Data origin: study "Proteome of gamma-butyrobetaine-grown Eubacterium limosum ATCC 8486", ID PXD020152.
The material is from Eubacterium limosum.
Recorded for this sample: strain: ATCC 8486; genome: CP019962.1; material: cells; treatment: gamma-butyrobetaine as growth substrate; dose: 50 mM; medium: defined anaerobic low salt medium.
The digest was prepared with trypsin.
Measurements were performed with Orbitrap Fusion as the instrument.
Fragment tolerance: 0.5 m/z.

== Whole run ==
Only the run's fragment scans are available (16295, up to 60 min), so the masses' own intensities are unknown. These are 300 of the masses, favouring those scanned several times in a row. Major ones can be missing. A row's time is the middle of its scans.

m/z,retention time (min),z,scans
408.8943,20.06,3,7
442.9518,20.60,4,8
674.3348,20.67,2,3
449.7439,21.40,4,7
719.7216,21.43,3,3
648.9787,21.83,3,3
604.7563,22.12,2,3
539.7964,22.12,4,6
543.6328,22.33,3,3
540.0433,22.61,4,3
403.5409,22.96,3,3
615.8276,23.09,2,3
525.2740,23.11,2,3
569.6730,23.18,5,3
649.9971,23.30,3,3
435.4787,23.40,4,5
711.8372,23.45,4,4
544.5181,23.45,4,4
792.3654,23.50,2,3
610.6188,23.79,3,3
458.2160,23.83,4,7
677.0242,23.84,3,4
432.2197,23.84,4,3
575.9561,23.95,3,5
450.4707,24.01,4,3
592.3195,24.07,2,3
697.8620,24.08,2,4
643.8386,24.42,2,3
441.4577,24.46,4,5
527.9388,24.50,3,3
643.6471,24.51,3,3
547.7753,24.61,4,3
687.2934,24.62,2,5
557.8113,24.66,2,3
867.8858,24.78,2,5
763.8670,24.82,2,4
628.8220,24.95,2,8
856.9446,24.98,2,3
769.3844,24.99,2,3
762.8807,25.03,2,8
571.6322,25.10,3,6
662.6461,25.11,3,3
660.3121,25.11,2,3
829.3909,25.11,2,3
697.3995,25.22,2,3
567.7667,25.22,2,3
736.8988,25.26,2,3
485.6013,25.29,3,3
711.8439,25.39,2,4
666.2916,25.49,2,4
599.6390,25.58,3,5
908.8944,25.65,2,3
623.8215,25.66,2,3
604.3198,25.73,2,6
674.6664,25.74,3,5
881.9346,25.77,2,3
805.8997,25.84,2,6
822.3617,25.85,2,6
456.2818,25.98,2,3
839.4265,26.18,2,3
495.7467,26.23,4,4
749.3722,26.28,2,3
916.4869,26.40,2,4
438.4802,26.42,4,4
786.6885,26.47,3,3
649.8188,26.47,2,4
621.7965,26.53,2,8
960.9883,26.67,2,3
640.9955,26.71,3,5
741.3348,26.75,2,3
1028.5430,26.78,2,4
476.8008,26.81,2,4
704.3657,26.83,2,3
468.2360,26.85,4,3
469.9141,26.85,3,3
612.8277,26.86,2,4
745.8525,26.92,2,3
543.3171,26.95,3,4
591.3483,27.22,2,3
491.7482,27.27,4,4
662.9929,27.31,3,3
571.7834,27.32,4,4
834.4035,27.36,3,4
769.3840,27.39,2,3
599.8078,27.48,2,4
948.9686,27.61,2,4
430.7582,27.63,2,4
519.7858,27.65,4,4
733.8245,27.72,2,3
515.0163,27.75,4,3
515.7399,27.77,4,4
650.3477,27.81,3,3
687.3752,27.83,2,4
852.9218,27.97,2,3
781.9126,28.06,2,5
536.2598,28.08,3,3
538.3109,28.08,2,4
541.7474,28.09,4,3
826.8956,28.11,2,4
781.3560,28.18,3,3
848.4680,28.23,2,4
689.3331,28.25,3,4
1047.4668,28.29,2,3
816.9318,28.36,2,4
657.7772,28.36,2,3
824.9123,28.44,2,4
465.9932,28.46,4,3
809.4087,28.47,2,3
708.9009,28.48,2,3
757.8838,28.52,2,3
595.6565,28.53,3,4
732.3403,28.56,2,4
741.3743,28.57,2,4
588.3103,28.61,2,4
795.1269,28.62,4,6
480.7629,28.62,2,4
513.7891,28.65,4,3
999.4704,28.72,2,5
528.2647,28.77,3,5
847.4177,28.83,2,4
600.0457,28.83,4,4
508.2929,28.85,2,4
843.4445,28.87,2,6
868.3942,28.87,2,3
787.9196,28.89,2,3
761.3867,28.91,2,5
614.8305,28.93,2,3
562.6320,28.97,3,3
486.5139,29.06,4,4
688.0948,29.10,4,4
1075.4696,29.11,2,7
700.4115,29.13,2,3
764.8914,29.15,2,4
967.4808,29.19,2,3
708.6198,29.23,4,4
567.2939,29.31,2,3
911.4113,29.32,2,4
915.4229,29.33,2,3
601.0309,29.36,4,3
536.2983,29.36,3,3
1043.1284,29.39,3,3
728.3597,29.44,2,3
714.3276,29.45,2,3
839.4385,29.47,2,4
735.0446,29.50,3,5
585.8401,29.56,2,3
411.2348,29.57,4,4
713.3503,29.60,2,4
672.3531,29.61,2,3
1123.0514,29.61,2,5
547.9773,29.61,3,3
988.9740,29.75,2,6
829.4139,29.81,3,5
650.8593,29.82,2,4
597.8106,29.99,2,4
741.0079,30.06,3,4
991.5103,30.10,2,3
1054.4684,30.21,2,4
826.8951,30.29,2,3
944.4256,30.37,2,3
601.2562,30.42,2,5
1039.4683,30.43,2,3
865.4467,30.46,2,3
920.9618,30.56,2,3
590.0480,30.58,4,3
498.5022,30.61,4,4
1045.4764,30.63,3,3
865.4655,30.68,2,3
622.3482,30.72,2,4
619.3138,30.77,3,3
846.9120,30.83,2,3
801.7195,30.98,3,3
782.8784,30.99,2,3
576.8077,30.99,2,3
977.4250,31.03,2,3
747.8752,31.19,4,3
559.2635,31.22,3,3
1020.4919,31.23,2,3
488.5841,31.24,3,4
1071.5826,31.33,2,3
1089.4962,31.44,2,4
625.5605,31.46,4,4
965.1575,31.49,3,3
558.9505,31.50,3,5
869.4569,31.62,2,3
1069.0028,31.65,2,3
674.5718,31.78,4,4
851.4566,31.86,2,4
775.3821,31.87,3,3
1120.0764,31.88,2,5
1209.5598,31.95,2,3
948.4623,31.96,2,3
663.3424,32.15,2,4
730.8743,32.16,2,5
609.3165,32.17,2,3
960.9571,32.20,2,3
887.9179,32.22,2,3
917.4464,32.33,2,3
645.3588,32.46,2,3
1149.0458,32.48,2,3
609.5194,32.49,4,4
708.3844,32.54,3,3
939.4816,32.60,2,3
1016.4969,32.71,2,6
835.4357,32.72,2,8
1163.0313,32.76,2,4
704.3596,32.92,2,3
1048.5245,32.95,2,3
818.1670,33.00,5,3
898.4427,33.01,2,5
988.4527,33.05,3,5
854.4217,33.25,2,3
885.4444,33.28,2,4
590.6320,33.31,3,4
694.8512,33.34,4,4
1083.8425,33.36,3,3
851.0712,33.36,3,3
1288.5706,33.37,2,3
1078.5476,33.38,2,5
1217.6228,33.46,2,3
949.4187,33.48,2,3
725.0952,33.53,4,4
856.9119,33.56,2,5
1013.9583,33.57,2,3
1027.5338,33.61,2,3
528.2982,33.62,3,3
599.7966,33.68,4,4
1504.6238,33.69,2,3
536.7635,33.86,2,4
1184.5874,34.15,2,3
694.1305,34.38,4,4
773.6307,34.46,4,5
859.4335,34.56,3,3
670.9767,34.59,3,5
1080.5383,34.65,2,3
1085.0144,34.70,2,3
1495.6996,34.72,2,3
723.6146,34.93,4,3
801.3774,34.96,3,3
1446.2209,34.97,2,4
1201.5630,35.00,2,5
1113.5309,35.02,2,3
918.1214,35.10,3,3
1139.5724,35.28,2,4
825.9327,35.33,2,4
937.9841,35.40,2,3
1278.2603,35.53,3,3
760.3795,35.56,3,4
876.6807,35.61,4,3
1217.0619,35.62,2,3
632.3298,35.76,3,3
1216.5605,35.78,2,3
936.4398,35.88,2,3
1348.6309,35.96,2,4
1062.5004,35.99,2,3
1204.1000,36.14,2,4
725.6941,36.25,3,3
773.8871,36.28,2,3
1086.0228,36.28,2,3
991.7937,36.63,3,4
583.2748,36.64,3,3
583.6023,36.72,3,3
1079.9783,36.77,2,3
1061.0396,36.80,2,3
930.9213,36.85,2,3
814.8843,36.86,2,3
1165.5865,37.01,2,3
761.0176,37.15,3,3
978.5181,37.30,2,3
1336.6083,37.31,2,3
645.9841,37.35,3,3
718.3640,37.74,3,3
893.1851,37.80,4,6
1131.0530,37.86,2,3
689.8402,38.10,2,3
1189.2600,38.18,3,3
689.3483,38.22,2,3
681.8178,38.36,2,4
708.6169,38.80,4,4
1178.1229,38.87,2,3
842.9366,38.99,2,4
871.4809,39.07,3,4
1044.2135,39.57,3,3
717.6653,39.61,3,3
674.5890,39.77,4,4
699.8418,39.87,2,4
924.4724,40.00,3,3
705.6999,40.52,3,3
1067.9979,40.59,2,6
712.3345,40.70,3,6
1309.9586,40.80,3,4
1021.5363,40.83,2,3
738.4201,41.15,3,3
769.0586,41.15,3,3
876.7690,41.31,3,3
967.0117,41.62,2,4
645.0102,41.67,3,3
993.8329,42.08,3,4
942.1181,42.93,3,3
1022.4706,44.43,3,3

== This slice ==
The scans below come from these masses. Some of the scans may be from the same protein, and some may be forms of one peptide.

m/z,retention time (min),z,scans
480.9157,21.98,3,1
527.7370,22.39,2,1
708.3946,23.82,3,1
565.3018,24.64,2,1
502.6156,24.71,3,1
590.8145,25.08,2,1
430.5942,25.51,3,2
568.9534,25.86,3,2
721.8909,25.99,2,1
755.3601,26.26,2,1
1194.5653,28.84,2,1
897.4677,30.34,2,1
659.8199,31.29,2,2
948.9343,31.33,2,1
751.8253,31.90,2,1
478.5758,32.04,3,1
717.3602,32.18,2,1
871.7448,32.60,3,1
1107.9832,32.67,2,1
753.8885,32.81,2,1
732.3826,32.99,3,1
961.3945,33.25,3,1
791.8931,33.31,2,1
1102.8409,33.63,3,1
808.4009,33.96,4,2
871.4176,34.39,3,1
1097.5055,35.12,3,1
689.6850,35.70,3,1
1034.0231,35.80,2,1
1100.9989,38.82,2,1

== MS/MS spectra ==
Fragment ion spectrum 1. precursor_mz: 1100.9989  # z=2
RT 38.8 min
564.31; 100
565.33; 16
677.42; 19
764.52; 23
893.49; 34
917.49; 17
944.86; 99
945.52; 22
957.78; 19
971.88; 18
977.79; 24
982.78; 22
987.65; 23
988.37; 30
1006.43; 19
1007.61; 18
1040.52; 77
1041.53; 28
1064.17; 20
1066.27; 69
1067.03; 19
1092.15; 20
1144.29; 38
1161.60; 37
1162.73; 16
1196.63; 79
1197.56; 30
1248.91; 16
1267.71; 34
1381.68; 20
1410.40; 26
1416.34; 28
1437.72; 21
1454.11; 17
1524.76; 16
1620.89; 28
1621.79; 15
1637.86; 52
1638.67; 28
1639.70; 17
Peaks accounted for: {"y4": 564.31, "y5": 677.42, "y6": 764.52, "y7": 893.49, "y8": 1040.52, "y10": 1196.63, "y11": 1267.71, "b11": 1161.60, "b13": 1437.72, "b14": 1524.76, "b15": 1637.86, "b8-NH3": 917.49, "b9-NH3": 988.37, "precursor-H2O^2": 1092.15, "y4+i": 565.33, "y8+i": 1041.53, "b11+i": 1162.73, "y10+i": 1197.56, "b15+i": 1638.67}
Match: EMENMDALAGVFESLPEYR [90%]

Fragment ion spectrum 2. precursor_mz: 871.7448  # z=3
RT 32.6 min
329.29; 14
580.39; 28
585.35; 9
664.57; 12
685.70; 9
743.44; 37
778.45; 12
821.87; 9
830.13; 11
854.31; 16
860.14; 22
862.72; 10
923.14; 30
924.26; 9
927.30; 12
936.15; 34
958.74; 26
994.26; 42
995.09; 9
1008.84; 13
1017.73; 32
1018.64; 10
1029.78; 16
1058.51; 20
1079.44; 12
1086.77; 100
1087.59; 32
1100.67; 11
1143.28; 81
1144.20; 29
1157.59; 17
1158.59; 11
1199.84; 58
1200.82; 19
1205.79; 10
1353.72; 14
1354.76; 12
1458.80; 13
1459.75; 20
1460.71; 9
Peaks accounted for: {"y5": 580.39, "y6": 743.44, "y9": 1058.51, "y13^2": 830.13, "y15^2": 923.14, "y16^2": 958.74, "y17^2": 994.26, "y18^2": 1029.78, "y19^2": 1086.77, "y20^2": 1143.28, "y21^2": 1199.84, "b3": 329.29, "b13^2": 685.70, "b14^2": 778.45, "b15^2": 821.87, "b17^2": 936.15, "b18^2": 1017.73, "b21^2": 1205.79, "b17-H2O^2": 927.30, "b18-H2O^2": 1008.84}
Match: TNLINAAAGEREEWSDLYNN[Deamidated]FGK [50%]; alternatively TNLINAAAGEREEWSDLYN[Deamidated]NFGK [45%]
Same sequence; the site is what is uncertain.

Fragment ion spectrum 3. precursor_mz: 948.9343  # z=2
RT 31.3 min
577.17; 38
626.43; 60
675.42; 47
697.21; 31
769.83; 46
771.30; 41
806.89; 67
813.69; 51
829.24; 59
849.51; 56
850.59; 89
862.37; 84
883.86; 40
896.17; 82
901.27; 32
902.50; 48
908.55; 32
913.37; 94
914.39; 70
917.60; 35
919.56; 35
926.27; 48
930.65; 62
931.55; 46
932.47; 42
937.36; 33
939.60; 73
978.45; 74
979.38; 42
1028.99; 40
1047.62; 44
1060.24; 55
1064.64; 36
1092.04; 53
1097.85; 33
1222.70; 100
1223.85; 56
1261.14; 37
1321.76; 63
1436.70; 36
Peaks accounted for: {"y7": 850.59, "y8": 978.45, "y10": 1222.70, "y11": 1321.76, "b6": 675.42, "b8": 919.56, "b9": 1047.62, "y8+i": 979.38, "y10+i": 1223.85}
Match: LSC[Carbamidomethyl]TNVMLQC[Carbamidomethyl]LDAESR [90%]

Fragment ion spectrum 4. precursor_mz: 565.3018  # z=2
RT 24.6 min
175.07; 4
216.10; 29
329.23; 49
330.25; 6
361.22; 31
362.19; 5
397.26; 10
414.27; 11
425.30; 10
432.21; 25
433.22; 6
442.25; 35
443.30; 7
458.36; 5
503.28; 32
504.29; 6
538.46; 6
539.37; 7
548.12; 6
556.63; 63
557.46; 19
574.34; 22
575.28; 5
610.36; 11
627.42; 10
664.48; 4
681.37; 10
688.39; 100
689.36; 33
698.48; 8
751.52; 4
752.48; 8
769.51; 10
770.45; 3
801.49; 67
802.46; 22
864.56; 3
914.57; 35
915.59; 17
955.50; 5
Peaks accounted for: {"y1": 175.07, "y3": 361.22, "y4": 432.21, "y5": 503.28, "y6": 574.34, "y7": 688.39, "y8": 801.49, "y9": 914.57, "b2": 216.10, "b3": 329.23, "b4": 442.25, "b6": 627.42, "b7": 698.48, "b8": 769.51, "b10": 955.50, "b4-NH3": 425.30, "b5-H2O": 538.46, "b5-NH3": 539.37, "b6-NH3": 610.36, "b7-NH3": 681.37, "b8-H2O": 751.52, "b8-NH3": 752.48, "a4 or y4-H2O": 414.27, "precursor-H2O^2": 556.63, "y3+i": 362.19, "y4+i": 433.22, "b4+i": 443.30, "y5+i": 504.29, "y6+i": 575.28, "y7+i": 689.36, "b8+i": 770.45, "y8+i": 802.46, "y9+i": 915.59}
Match: TNLINAAAGER [99%]

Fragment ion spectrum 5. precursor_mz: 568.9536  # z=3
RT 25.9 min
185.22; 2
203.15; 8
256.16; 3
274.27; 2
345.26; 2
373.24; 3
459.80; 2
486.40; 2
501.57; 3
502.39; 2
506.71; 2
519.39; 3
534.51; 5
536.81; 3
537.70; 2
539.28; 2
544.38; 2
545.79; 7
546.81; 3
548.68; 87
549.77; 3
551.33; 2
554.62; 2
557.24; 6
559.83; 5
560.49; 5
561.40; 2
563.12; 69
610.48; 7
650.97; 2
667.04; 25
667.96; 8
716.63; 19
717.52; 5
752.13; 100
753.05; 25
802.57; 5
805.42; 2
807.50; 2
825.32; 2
Peaks accounted for: no assignments
Match: no confident match

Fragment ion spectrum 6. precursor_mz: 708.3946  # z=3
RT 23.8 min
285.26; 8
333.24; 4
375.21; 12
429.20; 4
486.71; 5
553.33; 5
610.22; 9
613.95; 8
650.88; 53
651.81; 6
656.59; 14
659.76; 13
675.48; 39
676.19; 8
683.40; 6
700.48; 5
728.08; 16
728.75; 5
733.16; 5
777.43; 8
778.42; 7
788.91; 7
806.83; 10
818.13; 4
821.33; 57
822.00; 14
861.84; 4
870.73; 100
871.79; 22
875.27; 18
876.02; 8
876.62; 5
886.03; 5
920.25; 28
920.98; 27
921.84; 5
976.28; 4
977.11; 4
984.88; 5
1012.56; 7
Peaks accounted for: {"y3": 375.21, "y10^2": 610.22, "y11^2": 659.76, "y12^2": 728.08, "y13^2": 777.43, "y14^2": 821.33, "y15^2": 870.73, "y16^2": 920.25, "y16^3": 613.95, "y17^3": 656.59, "y18^2": 1012.56, "y18^3": 675.48, "b3": 285.26, "b16^2": 875.27, "b13-H2O^2": 676.19}
Match: VGQVVSVHVIPRPHQDVEK [99%]

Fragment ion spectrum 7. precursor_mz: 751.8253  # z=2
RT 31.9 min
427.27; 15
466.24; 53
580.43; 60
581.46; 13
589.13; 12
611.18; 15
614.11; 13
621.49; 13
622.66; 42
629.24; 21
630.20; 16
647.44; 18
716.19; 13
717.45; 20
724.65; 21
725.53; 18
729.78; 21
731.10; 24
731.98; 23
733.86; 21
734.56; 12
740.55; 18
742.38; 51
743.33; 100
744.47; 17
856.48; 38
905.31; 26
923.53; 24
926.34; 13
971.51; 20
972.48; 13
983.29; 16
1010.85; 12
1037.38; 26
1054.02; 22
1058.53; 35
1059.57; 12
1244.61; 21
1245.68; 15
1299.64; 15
Peaks accounted for: {"y4": 466.24, "y5": 580.43, "y7": 856.48, "y8": 971.51, "y9": 1058.53, "y10": 1244.61, "y10^2": 622.66, "b7": 923.53, "b8": 1037.38, "b10": 1299.64, "b3-H2O": 427.27, "b5-H2O": 629.24, "y5+i": 581.46, "y8+i": 972.48, "y9+i": 1059.57, "y10+i": 1245.68}
Match: EEWSDLYNN[Deamidated]FGK [85%]; alternatively EEWSDLYN[Deamidated]NFGK [5%]
Same sequence; the site is what is uncertain.

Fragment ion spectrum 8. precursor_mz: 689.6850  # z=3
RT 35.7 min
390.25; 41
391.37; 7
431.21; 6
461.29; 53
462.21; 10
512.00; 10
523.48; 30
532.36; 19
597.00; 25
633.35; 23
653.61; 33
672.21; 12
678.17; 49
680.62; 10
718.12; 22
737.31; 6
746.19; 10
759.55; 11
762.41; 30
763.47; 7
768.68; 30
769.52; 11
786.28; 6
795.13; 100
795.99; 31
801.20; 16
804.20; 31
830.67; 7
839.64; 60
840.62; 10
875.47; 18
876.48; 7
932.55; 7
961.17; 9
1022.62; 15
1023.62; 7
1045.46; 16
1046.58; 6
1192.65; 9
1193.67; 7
Peaks accounted for: {"y3": 390.25, "y4": 461.29, "y5": 532.36, "y6": 633.35, "y7": 762.41, "y8": 875.47, "y9": 1022.62, "y9^2": 512.00, "y13^2": 746.19, "b9": 1045.46, "b9^2": 523.48, "b10": 1192.65, "b10^2": 597.00, "b11^2": 653.61, "b12^2": 718.12, "b13^2": 768.68, "b14^2": 804.20, "b15^2": 839.64, "b17^2": 961.17, "y12-H2O^2": 680.62, "y14-H2O^2": 801.20, "b4-H2O": 431.21, "b13-H2O^2": 759.55, "b14-H2O^2": 795.13, "b15-H2O^2": 830.67, "y3+i": 391.37, "y4+i": 462.21, "y7+i": 763.47, "y8+i": 876.48, "y9+i": 1023.62, "b9+i": 1046.58, "b10+i": 1193.67}
Match: EGYVQIQNIFLETAANEK [99%]

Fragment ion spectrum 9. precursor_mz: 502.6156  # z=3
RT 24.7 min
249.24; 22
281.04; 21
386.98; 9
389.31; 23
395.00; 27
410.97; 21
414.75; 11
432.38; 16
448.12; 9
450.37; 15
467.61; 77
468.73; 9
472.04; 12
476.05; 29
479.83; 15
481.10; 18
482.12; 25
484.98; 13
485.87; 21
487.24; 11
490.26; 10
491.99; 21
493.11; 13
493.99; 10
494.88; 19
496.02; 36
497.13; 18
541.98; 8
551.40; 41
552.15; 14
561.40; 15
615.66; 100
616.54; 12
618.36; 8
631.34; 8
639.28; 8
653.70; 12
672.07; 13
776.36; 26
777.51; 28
Peaks accounted for: {"y3": 432.38, "y6^2": 395.00, "y8^2": 494.88, "y9^2": 551.40, "y10^2": 615.66, "y11^2": 672.07, "a2": 249.24, "y4 or a5": 561.40}
Match: YLKLAENIEKER [99%]

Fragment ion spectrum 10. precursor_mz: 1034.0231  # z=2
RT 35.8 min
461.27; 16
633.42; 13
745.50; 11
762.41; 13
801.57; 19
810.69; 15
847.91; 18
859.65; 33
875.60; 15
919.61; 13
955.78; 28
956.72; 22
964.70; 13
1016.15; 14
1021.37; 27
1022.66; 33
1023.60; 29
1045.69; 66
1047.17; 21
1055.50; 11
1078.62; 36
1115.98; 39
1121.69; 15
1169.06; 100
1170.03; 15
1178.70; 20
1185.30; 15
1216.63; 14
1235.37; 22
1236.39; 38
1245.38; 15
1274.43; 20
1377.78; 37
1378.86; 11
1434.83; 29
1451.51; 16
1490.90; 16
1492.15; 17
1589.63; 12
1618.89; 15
The same neutral mass as scan 8, in a different charge state and at about the same time. Shared peaks include scan 8's b9, y4, y6, y7, y8 and y9.
Peaks accounted for: {"y4": 461.27, "y6": 633.42, "y7": 762.41, "y8": 875.60, "y9": 1022.66, "y12": 1377.78, "y13": 1490.90, "y14": 1618.89, "y15^2": 859.65, "b9": 1045.69, "b12": 1434.83, "y7-NH3": 745.50, "y12+i": 1378.86}
Match: EGYVQIQNIFLETAANEK [99%]

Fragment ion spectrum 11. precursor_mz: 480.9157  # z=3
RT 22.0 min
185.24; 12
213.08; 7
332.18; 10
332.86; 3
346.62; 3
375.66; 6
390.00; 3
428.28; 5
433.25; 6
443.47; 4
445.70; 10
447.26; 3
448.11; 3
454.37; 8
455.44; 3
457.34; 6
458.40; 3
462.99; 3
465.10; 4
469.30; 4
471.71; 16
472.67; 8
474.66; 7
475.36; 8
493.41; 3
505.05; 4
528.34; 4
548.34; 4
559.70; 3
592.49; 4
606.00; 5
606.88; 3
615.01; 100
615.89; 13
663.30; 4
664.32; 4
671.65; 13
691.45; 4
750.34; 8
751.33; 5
Peaks accounted for: {"y5": 433.25, "y6": 548.34, "y7": 663.30, "y7^2": 332.18, "y8": 750.34, "y8^2": 375.66, "y12^2": 615.01, "y13^2": 671.65, "b2": 213.08, "b5": 592.49, "b6": 691.45, "b8^2": 447.26, "a2": 185.24, "y8+i": 751.33}
Match: VILHEVSDDGAGTK [99%]

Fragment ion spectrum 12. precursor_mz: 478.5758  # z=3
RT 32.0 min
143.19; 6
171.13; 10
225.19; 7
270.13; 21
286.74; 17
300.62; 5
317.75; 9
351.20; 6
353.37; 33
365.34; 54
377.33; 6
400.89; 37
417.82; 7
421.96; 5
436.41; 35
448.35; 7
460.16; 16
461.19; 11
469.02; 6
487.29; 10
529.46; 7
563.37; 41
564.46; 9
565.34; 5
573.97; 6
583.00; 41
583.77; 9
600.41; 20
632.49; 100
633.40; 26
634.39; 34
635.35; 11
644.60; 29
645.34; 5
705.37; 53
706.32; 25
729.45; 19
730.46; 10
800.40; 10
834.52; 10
Peaks accounted for: {"y3": 377.33, "y4": 448.35, "y5": 563.37, "y6": 634.39, "y6^2": 317.75, "y7": 705.37, "y7^2": 353.37, "y8": 834.52, "y8^2": 417.82, "y11^2": 583.00, "y12^2": 632.49, "b2": 171.13, "b3": 270.13, "b5": 487.29, "b6": 600.41, "b7": 729.45, "b7^2": 365.34, "b8": 800.40, "b8^2": 400.89, "b9^2": 436.41, "b11^2": 529.46, "b13^2": 644.60, "y11-H2O^2": 573.97, "a2": 143.19, "y5+i": 564.46, "y6+i": 635.35, "y7+i": 706.32, "b7+i": 730.46}
Match: GLVGC[Carbamidomethyl]IEAADAMVK [99%]

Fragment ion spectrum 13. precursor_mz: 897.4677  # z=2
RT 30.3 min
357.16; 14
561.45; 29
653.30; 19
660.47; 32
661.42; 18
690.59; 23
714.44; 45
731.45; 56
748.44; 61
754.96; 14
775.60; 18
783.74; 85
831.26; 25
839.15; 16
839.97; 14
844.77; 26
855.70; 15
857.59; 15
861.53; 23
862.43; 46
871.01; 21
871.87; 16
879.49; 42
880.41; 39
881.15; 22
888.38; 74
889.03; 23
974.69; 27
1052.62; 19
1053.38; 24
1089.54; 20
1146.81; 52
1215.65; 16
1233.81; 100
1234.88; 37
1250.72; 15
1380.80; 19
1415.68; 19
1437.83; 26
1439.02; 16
Peaks accounted for: {"y6": 660.47, "y9": 974.69, "y10": 1089.54, "y11": 1146.81, "y12": 1233.81, "y13": 1380.80, "y14": 1437.83, "y15^2": 754.96, "y16^2": 783.74, "b4": 357.16, "y8-H2O": 855.70, "y17-H2O^2": 839.15, "b13-H2O": 1215.65, "b15-H2O": 1415.68, "y5 or b6": 561.45, "precursor-H2O^2": 888.38, "y6+i": 661.42, "y12+i": 1234.88, "y14+i": 1439.02}
Match: VEGAGFSGDTNVVTVITK [99%]

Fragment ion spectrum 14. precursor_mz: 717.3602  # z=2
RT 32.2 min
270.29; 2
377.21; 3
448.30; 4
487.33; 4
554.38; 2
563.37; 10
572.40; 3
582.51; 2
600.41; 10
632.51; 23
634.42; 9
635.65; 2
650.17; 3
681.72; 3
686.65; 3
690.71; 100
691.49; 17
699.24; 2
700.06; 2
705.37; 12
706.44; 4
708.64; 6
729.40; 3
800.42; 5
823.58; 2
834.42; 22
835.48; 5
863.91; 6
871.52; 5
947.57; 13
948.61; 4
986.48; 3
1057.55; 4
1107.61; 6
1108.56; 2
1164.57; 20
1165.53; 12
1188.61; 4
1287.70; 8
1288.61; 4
Same neutral mass as scan 12, in a different charge state and at about the same time. Recurring here: that scan's b8, y3, y4, y5, y6, y7, y8 and y12^2.
Peaks accounted for: {"y3": 377.21, "y4": 448.30, "y5": 563.37, "y6": 634.42, "y7": 705.37, "y8": 834.42, "y9": 947.57, "y10": 1107.61, "y10^2": 554.38, "y11": 1164.57, "y12^2": 632.51, "b3": 270.29, "b5": 487.33, "b6": 600.41, "b7": 729.40, "b8": 800.42, "b9": 871.52, "b10": 986.48, "b11": 1057.55, "b12": 1188.61, "b13": 1287.70, "b6-H2O": 582.51, "a6": 572.40, "precursor-H2O^2": 708.64, "y7+i": 706.44, "y8+i": 835.48, "y9+i": 948.61, "y10+i": 1108.56, "y11+i": 1165.53, "b13+i": 1288.61}
Match: GLVGC[Carbamidomethyl]IEAADAMVK [99%]

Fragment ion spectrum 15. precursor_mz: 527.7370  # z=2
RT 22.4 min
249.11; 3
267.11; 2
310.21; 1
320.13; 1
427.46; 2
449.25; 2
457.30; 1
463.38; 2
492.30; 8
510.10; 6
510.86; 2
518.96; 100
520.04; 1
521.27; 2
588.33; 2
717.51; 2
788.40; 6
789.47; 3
Peaks accounted for: {"y3": 457.30, "y4": 588.33, "y6": 788.40, "b2": 267.11, "b2-H2O": 249.11, "b3-H2O": 320.13, "b4-H2O": 449.25, "precursor-H2O^2": 518.96, "y6+i": 789.47}
Match: EHAEMFYK [99%]

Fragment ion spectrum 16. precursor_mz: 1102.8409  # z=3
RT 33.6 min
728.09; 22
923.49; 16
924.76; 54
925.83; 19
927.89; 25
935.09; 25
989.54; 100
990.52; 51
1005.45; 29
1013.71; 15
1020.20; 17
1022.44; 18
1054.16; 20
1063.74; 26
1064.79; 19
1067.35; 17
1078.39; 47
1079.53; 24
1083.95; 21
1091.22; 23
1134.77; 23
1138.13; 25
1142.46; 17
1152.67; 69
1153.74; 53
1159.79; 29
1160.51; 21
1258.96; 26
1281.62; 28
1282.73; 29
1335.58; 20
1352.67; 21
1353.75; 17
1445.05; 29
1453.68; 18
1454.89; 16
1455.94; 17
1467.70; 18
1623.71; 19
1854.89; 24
Peaks accounted for: {"y9": 989.54, "y10": 1152.67, "y11": 1281.62, "y12": 1352.67, "y13": 1453.68, "y15": 1623.71, "b17^2": 927.89, "b19^2": 1013.71, "b20^2": 1078.39, "b21^2": 1159.79, "y12-NH3 or y25-H2O^2": 1335.58, "y9+i": 990.52, "y10+i": 1153.74, "y12+i": 1353.75}
Match: YIVENEGLDGEAM[Oxidation]M[Oxidation]VGITAEYPVSLSDDTR [60%]; alternatively anything else [40%]

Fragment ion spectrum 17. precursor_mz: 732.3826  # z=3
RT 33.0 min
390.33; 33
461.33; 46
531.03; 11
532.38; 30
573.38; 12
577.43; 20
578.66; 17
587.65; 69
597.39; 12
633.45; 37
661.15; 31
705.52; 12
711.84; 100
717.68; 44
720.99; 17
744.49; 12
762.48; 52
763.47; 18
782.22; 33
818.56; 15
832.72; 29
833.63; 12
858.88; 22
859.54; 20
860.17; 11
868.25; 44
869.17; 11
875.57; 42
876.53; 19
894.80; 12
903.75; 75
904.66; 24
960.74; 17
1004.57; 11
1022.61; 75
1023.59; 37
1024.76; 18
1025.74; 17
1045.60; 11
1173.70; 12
Against scan 8, this peptide measures about 128.09 Da heavier. Shared peaks include scan 8's y3, y4, y5, y6, y7, y8 and y9. Shifted by that mass, divided by the ion's charge: that scan's b9 to 1173.70 (b10 here), b9^2 to 587.65 (b10^2 here), b10^2 to 661.15 (b11^2 here), b11^2 to 717.68 (b12^2 here), b12^2 to 782.22 (b13^2 here).
Peaks accounted for: {"y3": 390.33, "y4": 461.33, "y5": 532.38, "y6": 633.45, "y7": 762.48, "y8": 875.57, "y9": 1022.61, "b5": 577.43, "b6": 705.52, "b7": 818.56, "b9^2": 531.03, "b10": 1173.70, "b10^2": 587.65, "b11^2": 661.15, "b12^2": 717.68, "b13^2": 782.22, "b14^2": 832.72, "b15^2": 868.25, "b16^2": 903.75, "y7-H2O": 744.49, "y9-H2O": 1004.57, "b16-H2O^2": 894.80, "b17^2 or y17-H2O^2": 960.74, "y7+i": 763.47, "y8+i": 876.53, "y9+i": 1023.59}
Match: KEGYVQIQNIFLETAANEK [99%]

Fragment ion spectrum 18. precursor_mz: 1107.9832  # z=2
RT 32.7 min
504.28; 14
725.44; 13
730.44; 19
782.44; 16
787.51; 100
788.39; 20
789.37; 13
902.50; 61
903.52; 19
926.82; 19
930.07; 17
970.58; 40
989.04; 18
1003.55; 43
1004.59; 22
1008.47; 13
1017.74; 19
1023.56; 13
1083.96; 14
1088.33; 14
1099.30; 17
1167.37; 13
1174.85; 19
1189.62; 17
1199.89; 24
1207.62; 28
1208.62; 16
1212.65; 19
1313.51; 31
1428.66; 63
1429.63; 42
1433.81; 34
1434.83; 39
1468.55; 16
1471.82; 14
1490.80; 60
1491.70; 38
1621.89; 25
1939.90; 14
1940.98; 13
Peaks accounted for: {"y4": 504.28, "y6": 730.44, "y7": 787.51, "y8": 902.50, "y9": 1003.55, "y11": 1207.62, "y13": 1433.81, "y14": 1490.80, "y15": 1621.89, "b6": 725.44, "b7": 782.44, "b9": 1008.47, "b11": 1212.65, "b12": 1313.51, "b13": 1428.66, "b18": 1939.90, "y11-H2O": 1189.62, "precursor-H2O^2": 1099.30, "y7+i": 788.39, "y8+i": 903.52, "y9+i": 1004.59, "y11+i": 1208.62, "b13+i": 1429.63, "y14+i": 1491.70, "b18+i": 1940.98}
Match: LYAMDMGPEGFTN[Deamidated]GPELDEK [99%]

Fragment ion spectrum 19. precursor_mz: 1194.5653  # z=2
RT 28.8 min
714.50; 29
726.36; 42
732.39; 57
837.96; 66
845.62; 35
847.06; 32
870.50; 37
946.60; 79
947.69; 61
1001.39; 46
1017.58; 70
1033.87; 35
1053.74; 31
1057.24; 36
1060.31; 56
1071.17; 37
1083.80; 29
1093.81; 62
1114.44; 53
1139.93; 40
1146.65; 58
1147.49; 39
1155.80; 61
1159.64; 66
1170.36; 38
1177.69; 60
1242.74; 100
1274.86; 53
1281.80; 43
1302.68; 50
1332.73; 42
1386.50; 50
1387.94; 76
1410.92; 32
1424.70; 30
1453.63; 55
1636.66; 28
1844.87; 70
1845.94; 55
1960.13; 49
Peaks accounted for: no assignments
Match: unknown

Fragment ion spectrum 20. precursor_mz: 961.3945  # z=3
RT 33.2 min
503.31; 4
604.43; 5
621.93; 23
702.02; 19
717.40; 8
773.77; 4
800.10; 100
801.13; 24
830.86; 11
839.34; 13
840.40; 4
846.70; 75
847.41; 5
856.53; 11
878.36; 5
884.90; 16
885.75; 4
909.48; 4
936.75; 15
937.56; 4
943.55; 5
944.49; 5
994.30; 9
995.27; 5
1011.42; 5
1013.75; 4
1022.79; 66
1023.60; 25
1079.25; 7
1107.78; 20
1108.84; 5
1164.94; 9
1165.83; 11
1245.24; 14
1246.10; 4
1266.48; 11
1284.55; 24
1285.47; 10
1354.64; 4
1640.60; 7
Peaks accounted for: {"y5": 717.40, "y10^2": 621.93, "y11^2": 702.02, "y13^2": 800.10, "y14^2": 856.53, "y15^2": 936.75, "y16^2": 994.30, "y17^2": 1022.79, "y18^2": 1079.25, "y19^2": 1107.78, "y20^2": 1164.94, "y21^2": 1245.24, "y22^3": 884.90, "b7": 839.34, "b9": 1011.42, "b11": 1284.55, "b14": 1640.60, "b23^2": 1354.64, "y14-H2O^2": 847.41, "b8-H2O": 878.36, "b11-H2O": 1266.48, "b7+i": 840.40, "b11+i": 1285.47}
Match: DDYC[Carbamidomethyl]DGLGDC[Carbamidomethyl]LPVC[Carbamidomethyl]PEDAIHFEER [99%]

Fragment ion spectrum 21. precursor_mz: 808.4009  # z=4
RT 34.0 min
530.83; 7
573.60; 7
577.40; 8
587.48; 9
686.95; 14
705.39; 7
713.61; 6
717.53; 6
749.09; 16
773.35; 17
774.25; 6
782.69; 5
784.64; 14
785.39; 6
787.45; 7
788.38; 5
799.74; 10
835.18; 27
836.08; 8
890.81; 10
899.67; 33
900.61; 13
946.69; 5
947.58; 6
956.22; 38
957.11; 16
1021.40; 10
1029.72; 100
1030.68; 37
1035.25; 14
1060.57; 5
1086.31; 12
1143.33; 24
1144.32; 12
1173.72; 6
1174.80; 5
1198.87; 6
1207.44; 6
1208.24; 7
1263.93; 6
Against scan 17, this peptide measures about 1035.45 Da heavier. Recurring here: scan 17's b5, b6, b9^2, b10 and b10^2.
Peaks accounted for: {"y11^2": 713.61, "y12^2": 749.09, "y13^2": 784.64, "y14^2": 835.18, "y15^2": 899.67, "y16^2": 956.22, "y17^2": 1029.72, "y17^3": 686.95, "y18^2": 1086.31, "y19^2": 1143.33, "y21^2": 1263.93, "y26^3": 1035.25, "b5": 577.40, "b6": 705.39, "b8": 946.69, "b9": 1060.57, "b9^2": 530.83, "b10": 1173.72, "b10^2": 587.48, "b13-NH3^2 or b13-H2O^2": 773.35, "b10+i": 1174.80}
Match: KEGYVQIQNIFLETAANEKEHAEMFYK [99%]

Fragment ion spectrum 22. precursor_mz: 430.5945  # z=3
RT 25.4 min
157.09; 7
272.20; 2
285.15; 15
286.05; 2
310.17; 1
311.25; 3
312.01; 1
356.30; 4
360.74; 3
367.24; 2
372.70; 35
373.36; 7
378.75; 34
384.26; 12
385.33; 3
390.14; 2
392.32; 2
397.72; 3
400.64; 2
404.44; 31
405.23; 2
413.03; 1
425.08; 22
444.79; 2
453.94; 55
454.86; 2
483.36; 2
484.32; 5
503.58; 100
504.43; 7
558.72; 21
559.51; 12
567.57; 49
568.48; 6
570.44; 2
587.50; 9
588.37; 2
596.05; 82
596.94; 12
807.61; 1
Against scan 6, this peptide measures about 833.40 Da lighter. The peaks in common include that scan's b3. Moved by the same mass, divided by the ion's charge: scan 6's y12^2 to 311.25 (y5^2 here), y13^2 to 360.74 (y6^2 here), y14^2 to 404.44 (y7^2 here), y15^2 to 453.94 (y8^2 here), y16^2 to 503.58 (y9^2 here).
Peaks accounted for: {"y2": 272.20, "y4": 484.32, "y5^2": 311.25, "y6^2": 360.74, "y7^2": 404.44, "y8^2": 453.94, "y9^2": 503.58, "y10^2": 567.57, "y10^3": 378.75, "y11^2": 596.05, "y11^3": 397.72, "b3": 285.15, "b4": 384.26, "b5": 483.36, "a4": 356.30}
Match: VGQVVSVHVIPR [99%]

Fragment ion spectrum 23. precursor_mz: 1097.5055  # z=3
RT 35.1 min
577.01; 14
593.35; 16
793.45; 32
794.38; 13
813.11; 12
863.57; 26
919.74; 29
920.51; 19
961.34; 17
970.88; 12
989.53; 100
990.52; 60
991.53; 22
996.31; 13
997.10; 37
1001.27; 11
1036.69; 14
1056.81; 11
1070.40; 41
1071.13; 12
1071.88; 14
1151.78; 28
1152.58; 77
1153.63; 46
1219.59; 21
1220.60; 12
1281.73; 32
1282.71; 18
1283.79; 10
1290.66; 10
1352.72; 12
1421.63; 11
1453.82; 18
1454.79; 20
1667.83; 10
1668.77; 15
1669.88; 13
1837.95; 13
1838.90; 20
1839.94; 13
Peaks accounted for: {"y5": 593.35, "y7": 793.45, "y9": 989.53, "y10": 1152.58, "y10^2": 577.01, "y11": 1281.73, "y12": 1352.72, "y13": 1453.82, "y18^2": 1001.27, "y19^2": 1036.69, "b11": 1219.59, "b12": 1290.66, "b13": 1421.63, "b15": 1667.83, "b17": 1837.95, "b17^2": 919.74, "b20^2": 1070.40, "b21^2": 1151.78, "y7+i": 794.38, "y9+i": 990.52, "y10+i": 1153.63, "b11+i": 1220.60, "y11+i": 1282.71, "y13+i": 1454.79}
Match: YIVENEGLDGEAMM[Oxidation]VGITAEYPVSLSDDTR [65%]; alternatively YIVENEGLDGEAM[Oxidation]MVGITAEYPVSLSDDTR [20%]
Same sequence; the site is what is uncertain.

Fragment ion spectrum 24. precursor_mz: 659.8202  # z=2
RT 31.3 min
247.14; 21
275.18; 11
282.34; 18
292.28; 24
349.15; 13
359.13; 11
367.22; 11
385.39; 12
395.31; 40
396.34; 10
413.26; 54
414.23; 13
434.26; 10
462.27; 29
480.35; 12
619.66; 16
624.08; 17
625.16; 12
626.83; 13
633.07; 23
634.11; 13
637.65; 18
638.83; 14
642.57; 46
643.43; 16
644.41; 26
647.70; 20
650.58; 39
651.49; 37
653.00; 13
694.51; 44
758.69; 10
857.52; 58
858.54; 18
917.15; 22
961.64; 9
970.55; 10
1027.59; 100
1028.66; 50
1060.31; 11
Peaks accounted for: {"y6": 694.51, "y7": 857.52, "y8": 970.55, "y9": 1027.59, "b2": 292.28, "b3": 349.15, "b4": 462.27, "b2-NH3": 275.18, "precursor-H2O^2": 650.58, "y7+i": 858.54, "y9+i": 1028.66}
Match: YQGLYGFDDLK [99%]

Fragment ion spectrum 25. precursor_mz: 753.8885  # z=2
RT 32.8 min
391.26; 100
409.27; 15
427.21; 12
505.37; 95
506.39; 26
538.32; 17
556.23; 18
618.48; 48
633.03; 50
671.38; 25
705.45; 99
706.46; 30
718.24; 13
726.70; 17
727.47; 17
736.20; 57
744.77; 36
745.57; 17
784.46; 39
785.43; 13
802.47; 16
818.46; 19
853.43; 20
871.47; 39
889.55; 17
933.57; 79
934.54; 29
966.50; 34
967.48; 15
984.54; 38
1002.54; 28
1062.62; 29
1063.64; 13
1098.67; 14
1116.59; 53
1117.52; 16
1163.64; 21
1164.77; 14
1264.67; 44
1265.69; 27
Peaks accounted for: {"y3": 391.26, "y4": 505.37, "y5": 618.48, "y6": 705.45, "y7": 818.46, "y8": 933.57, "y9": 1062.62, "y10": 1163.64, "y11": 1264.67, "y11^2": 633.03, "b7": 802.47, "b8": 889.55, "b9": 1002.54, "b10": 1116.59, "b4-H2O": 427.21, "b5-H2O": 556.23, "b6-H2O": 671.38, "b7-H2O": 784.46, "b8-H2O": 871.47, "b9-H2O": 984.54, "b10-H2O": 1098.67, "precursor-H2O^2": 744.77, "y4+i": 506.39, "y6+i": 706.46, "b7-H2O+i": 785.43, "y8+i": 934.54, "y9+i": 1063.64, "b10+i": 1117.52, "y10+i": 1164.77, "y11+i": 1265.69}
Match: EITTEDLSLNPFK [99%]

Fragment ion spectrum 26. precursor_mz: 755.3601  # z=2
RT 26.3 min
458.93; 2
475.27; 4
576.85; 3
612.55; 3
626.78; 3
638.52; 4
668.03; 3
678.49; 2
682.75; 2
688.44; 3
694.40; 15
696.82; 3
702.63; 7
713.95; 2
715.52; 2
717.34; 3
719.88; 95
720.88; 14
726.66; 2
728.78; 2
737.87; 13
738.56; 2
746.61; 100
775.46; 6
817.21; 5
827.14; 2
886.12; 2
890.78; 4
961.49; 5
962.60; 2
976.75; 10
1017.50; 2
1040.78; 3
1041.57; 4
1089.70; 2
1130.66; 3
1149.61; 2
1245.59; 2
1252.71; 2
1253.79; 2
Peaks accounted for: {"y4": 475.27, "y5": 638.52, "y6": 775.46, "y7": 961.49, "y8": 1089.70, "b5-H2O": 717.34, "b7-H2O": 1017.50, "b8-H2O": 1130.66, "b9-NH3": 1245.59, "precursor-H2O^2": 746.61, "y7+i": 962.60}
Match: EQYQWHYLNTK [99%]

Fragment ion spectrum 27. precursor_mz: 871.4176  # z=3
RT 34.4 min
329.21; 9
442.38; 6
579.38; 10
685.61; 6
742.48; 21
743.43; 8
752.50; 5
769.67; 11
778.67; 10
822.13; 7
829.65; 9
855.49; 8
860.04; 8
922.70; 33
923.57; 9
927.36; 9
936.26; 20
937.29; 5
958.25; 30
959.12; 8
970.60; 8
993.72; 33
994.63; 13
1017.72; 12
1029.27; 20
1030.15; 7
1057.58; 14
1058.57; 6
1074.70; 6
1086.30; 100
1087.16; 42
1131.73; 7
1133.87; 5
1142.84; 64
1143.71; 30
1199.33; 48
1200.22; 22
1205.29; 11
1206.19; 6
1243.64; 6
Peaks accounted for: {"y5": 579.38, "y6": 742.48, "y7": 855.49, "y8": 970.60, "y9": 1057.58, "y10": 1243.64, "y13^2": 829.65, "y15^2": 922.70, "y16^2": 958.25, "y17^2": 993.72, "y18^2": 1029.27, "y19^2": 1086.30, "y20^2": 1142.84, "y21^2": 1199.33, "b3": 329.21, "b4": 442.38, "b13^2": 685.61, "b14^2": 778.67, "b15^2": 822.13, "b17^2": 936.26, "b18^2": 1017.72, "b19^2": 1074.70, "b20^2": 1131.73, "b21^2": 1205.29, "b8-NH3": 752.50, "b14-H2O^2 or b8": 769.67, "b17-H2O^2 or b17-NH3^2": 927.36, "y6+i": 743.43, "y9+i": 1058.57}
Match: TNLINAAAGEREEWSDLYNNFGK [99%]

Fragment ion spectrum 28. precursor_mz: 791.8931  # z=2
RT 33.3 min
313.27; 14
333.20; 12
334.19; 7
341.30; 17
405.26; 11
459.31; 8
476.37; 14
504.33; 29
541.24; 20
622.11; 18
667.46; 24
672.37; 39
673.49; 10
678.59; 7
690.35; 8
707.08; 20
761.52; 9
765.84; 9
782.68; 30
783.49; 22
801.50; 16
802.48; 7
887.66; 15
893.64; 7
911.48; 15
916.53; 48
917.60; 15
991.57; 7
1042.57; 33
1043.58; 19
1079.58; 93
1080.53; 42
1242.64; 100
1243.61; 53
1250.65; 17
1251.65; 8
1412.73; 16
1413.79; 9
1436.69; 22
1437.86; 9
Peaks accounted for: {"y2": 333.20, "y5": 672.37, "y6": 801.50, "y7": 916.53, "y8": 1079.58, "y9": 1242.64, "y9^2": 622.11, "y10^2": 678.59, "y11": 1412.73, "y11^2": 707.08, "b4": 341.30, "b5": 504.33, "b6": 667.46, "b8": 911.48, "b11": 1250.65, "b12": 1436.69, "b8-H2O": 893.64, "b9-NH3": 991.57, "a4": 313.27, "a5": 476.37, "y5+i": 673.49, "y6+i": 802.48, "y7+i": 917.60, "y8+i": 1080.53, "y9+i": 1243.61, "b11+i": 1251.65, "y11+i": 1413.79, "b12+i": 1437.86}
Match: AVGLYYDEPELWK [99%]

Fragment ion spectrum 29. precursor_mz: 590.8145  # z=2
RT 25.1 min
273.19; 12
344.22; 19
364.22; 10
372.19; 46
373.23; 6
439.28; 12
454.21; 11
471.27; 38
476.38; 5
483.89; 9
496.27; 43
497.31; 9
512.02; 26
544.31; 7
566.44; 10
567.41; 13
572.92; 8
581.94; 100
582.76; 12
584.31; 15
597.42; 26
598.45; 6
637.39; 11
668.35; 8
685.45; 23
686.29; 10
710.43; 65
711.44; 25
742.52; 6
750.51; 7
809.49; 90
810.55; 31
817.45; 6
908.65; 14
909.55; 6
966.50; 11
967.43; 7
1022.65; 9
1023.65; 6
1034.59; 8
Peaks accounted for: {"y3": 439.28, "y4": 496.27, "y5": 597.42, "y6": 710.43, "y7": 809.49, "y8": 908.65, "y9": 1022.65, "y9^2": 512.02, "b3": 273.19, "b4": 372.19, "b5": 471.27, "b6": 584.31, "b7": 685.45, "b8": 742.52, "b10": 1034.59, "b5-NH3": 454.21, "b6-H2O": 566.44, "b6-NH3": 567.41, "b7-NH3": 668.35, "a4": 344.22, "precursor-H2O^2": 581.94, "b4+i": 373.23, "y4+i": 497.31, "y5+i": 598.45, "b7+i": 686.29, "y6+i": 711.44, "y7+i": 810.55, "y8+i": 909.55, "y9+i": 1023.65}
Match: SANVVLTGYEK [99%]

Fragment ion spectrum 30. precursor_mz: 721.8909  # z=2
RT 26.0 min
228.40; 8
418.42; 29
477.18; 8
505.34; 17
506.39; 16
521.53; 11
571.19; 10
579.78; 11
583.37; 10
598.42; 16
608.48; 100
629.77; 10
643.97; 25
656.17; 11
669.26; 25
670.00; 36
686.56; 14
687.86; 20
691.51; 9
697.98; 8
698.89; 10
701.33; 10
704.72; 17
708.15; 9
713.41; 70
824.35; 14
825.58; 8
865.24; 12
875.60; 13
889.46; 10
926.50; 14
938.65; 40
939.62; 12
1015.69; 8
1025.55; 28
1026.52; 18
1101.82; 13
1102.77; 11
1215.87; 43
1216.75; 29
Peaks accounted for: {"y4": 418.42, "y8": 824.35, "y9": 938.65, "y10": 1101.82, "y11": 1215.87, "y11^2": 608.48, "b2": 228.40, "b4": 505.34, "b8": 926.50, "b9": 1025.55, "b6-NH3": 701.33, "y9+i": 939.62, "b9+i": 1026.52, "y10+i": 1102.77, "y11+i": 1216.75}
Match: NINYNVAHVSLAK [99%]

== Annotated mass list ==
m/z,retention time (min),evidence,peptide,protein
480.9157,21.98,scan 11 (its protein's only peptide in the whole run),VILHEVSDDGAGTK,DUF6440 family protein (A0A0U3EPL1) (rests on one peptide)
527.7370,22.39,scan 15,EHAEMFYK,Rubrerythrin family protein (A0AAC9QSX9)
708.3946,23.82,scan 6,VGQVVSVHVIPRPHQDVEK,pduA
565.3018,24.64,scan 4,TNLINAAAGER,Rubrerythrin family protein (A0AAC9QSX9)
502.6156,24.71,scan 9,YLKLAENIEKER,Rubrerythrin family protein (A0AAC9QSX9)
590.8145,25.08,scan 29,SANVVLTGYEK,pduA
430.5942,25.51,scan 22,VGQVVSVHVIPR,pduA
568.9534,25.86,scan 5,no label,-
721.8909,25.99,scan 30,NINYNVAHVSLAK,coaBC
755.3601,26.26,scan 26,EQYQWHYLNTK,glgA
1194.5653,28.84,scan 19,no label,-
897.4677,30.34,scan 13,VEGAGFSGDTNVVTVITK,coaBC
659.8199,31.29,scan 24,YQGLYGFDDLK,glgA
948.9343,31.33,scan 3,LSC[Carbamidomethyl]TNVMLQC[Carbamidomethyl]LDAESR,ECF RNA polymerase sigma factor SigW (A0A6N3GRI6)
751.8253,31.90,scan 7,EEWSDLYNN[Deamidated]FGK (site uncertain),Rubrerythrin family protein (A0AAC9QSX9)
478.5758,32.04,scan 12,GLVGC[Carbamidomethyl]IEAADAMVK,pduA
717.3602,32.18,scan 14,GLVGC[Carbamidomethyl]IEAADAMVK,pduA
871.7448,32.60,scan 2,TNLINAAAGEREEWSDLYNN[Deamidated]FGK (site uncertain),Rubrerythrin family protein (A0AAC9QSX9)
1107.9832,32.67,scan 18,LYAMDMGPEGFTN[Deamidated]GPELDEK,Flavin reductase family protein (A0ABT5UIG8)
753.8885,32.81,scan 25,EITTEDLSLNPFK,Flavin reductase family protein (A0ABT5UIG8)
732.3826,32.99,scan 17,KEGYVQIQNIFLETAANEK,Rubrerythrin family protein (A0AAC9QSX9)
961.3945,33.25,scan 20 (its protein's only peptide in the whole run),DDYC[Carbamidomethyl]DGLGDC[Carbamidomethyl]LPVC[Carbamidomethyl]PEDAIHFEER,Ferredoxin (A0AAC9W3W5) (rests on one peptide)
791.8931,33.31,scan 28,AVGLYYDEPELWK,glgA
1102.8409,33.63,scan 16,YIVENEGLDGEAM[Oxidation]M[Oxidation]VGITAEYPVSLSDDTR (uncertain),"Rubrerythrin family protein (A0AAC9QSX9), if the peptide is right"
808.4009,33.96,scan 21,KEGYVQIQNIFLETAANEKEHAEMFYK,Rubrerythrin family protein (A0AAC9QSX9)
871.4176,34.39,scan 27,TNLINAAAGEREEWSDLYNNFGK,Rubrerythrin family protein (A0AAC9QSX9)
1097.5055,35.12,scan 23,YIVENEGLDGEAMM[Oxidation]VGITAEYPVSLSDDTR (site uncertain),Rubrerythrin family protein (A0AAC9QSX9)
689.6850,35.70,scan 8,EGYVQIQNIFLETAANEK,Rubrerythrin family protein (A0AAC9QSX9)
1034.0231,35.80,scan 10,EGYVQIQNIFLETAANEK,Rubrerythrin family protein (A0AAC9QSX9)
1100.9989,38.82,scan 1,EMENMDALAGVFESLPEYR,ECF RNA polymerase sigma factor SigW (A0A6N3GRI6)

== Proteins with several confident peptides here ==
- Scans 1 and 3: 2 peptides of ECF RNA polymerase sigma factor SigW (sigW_1, A0A6N3GRI6). These scans cover residues 131-146 and 231-249 of its 276 residues.
- Scans 2, 4, 7, 8, 9, 10, 15, 17, 21, 23 and 27: 9 peptides of Rubrerythrin family protein (B2M23_05680, A0AAC9QSX9). These scans cover residues 36-115 and 143-154 of its 199 residues. Scan 16 may belong here too.
- Scans 6, 12, 14, 22 and 29: 4 peptides of Ethanolamine utilization protein EutM (pduA, A0A0U3FC86). These scans cover residues 13-37 and 68-86 of its 91 residues.
- Scans 13 and 30: 2 peptides of Coenzyme A biosynthesis bifunctional protein CoaBC (coaBC, A0AAC9QX68). These scans cover residues 68-80 and 354-371 of its 398 residues.
- Scans 18 and 25: 2 peptides of Flavin reductase family protein (PTZ04_00265, A0ABT5UIG8). These scans cover residues 6-18 and 128-147 of its 170 residues.
- Scans 24, 26 and 28: 3 peptides of Glycogen synthase (glgA, A0AAC9QTK7). These scans cover residues 148-158, 168-178 and 433-445 of its 477 residues.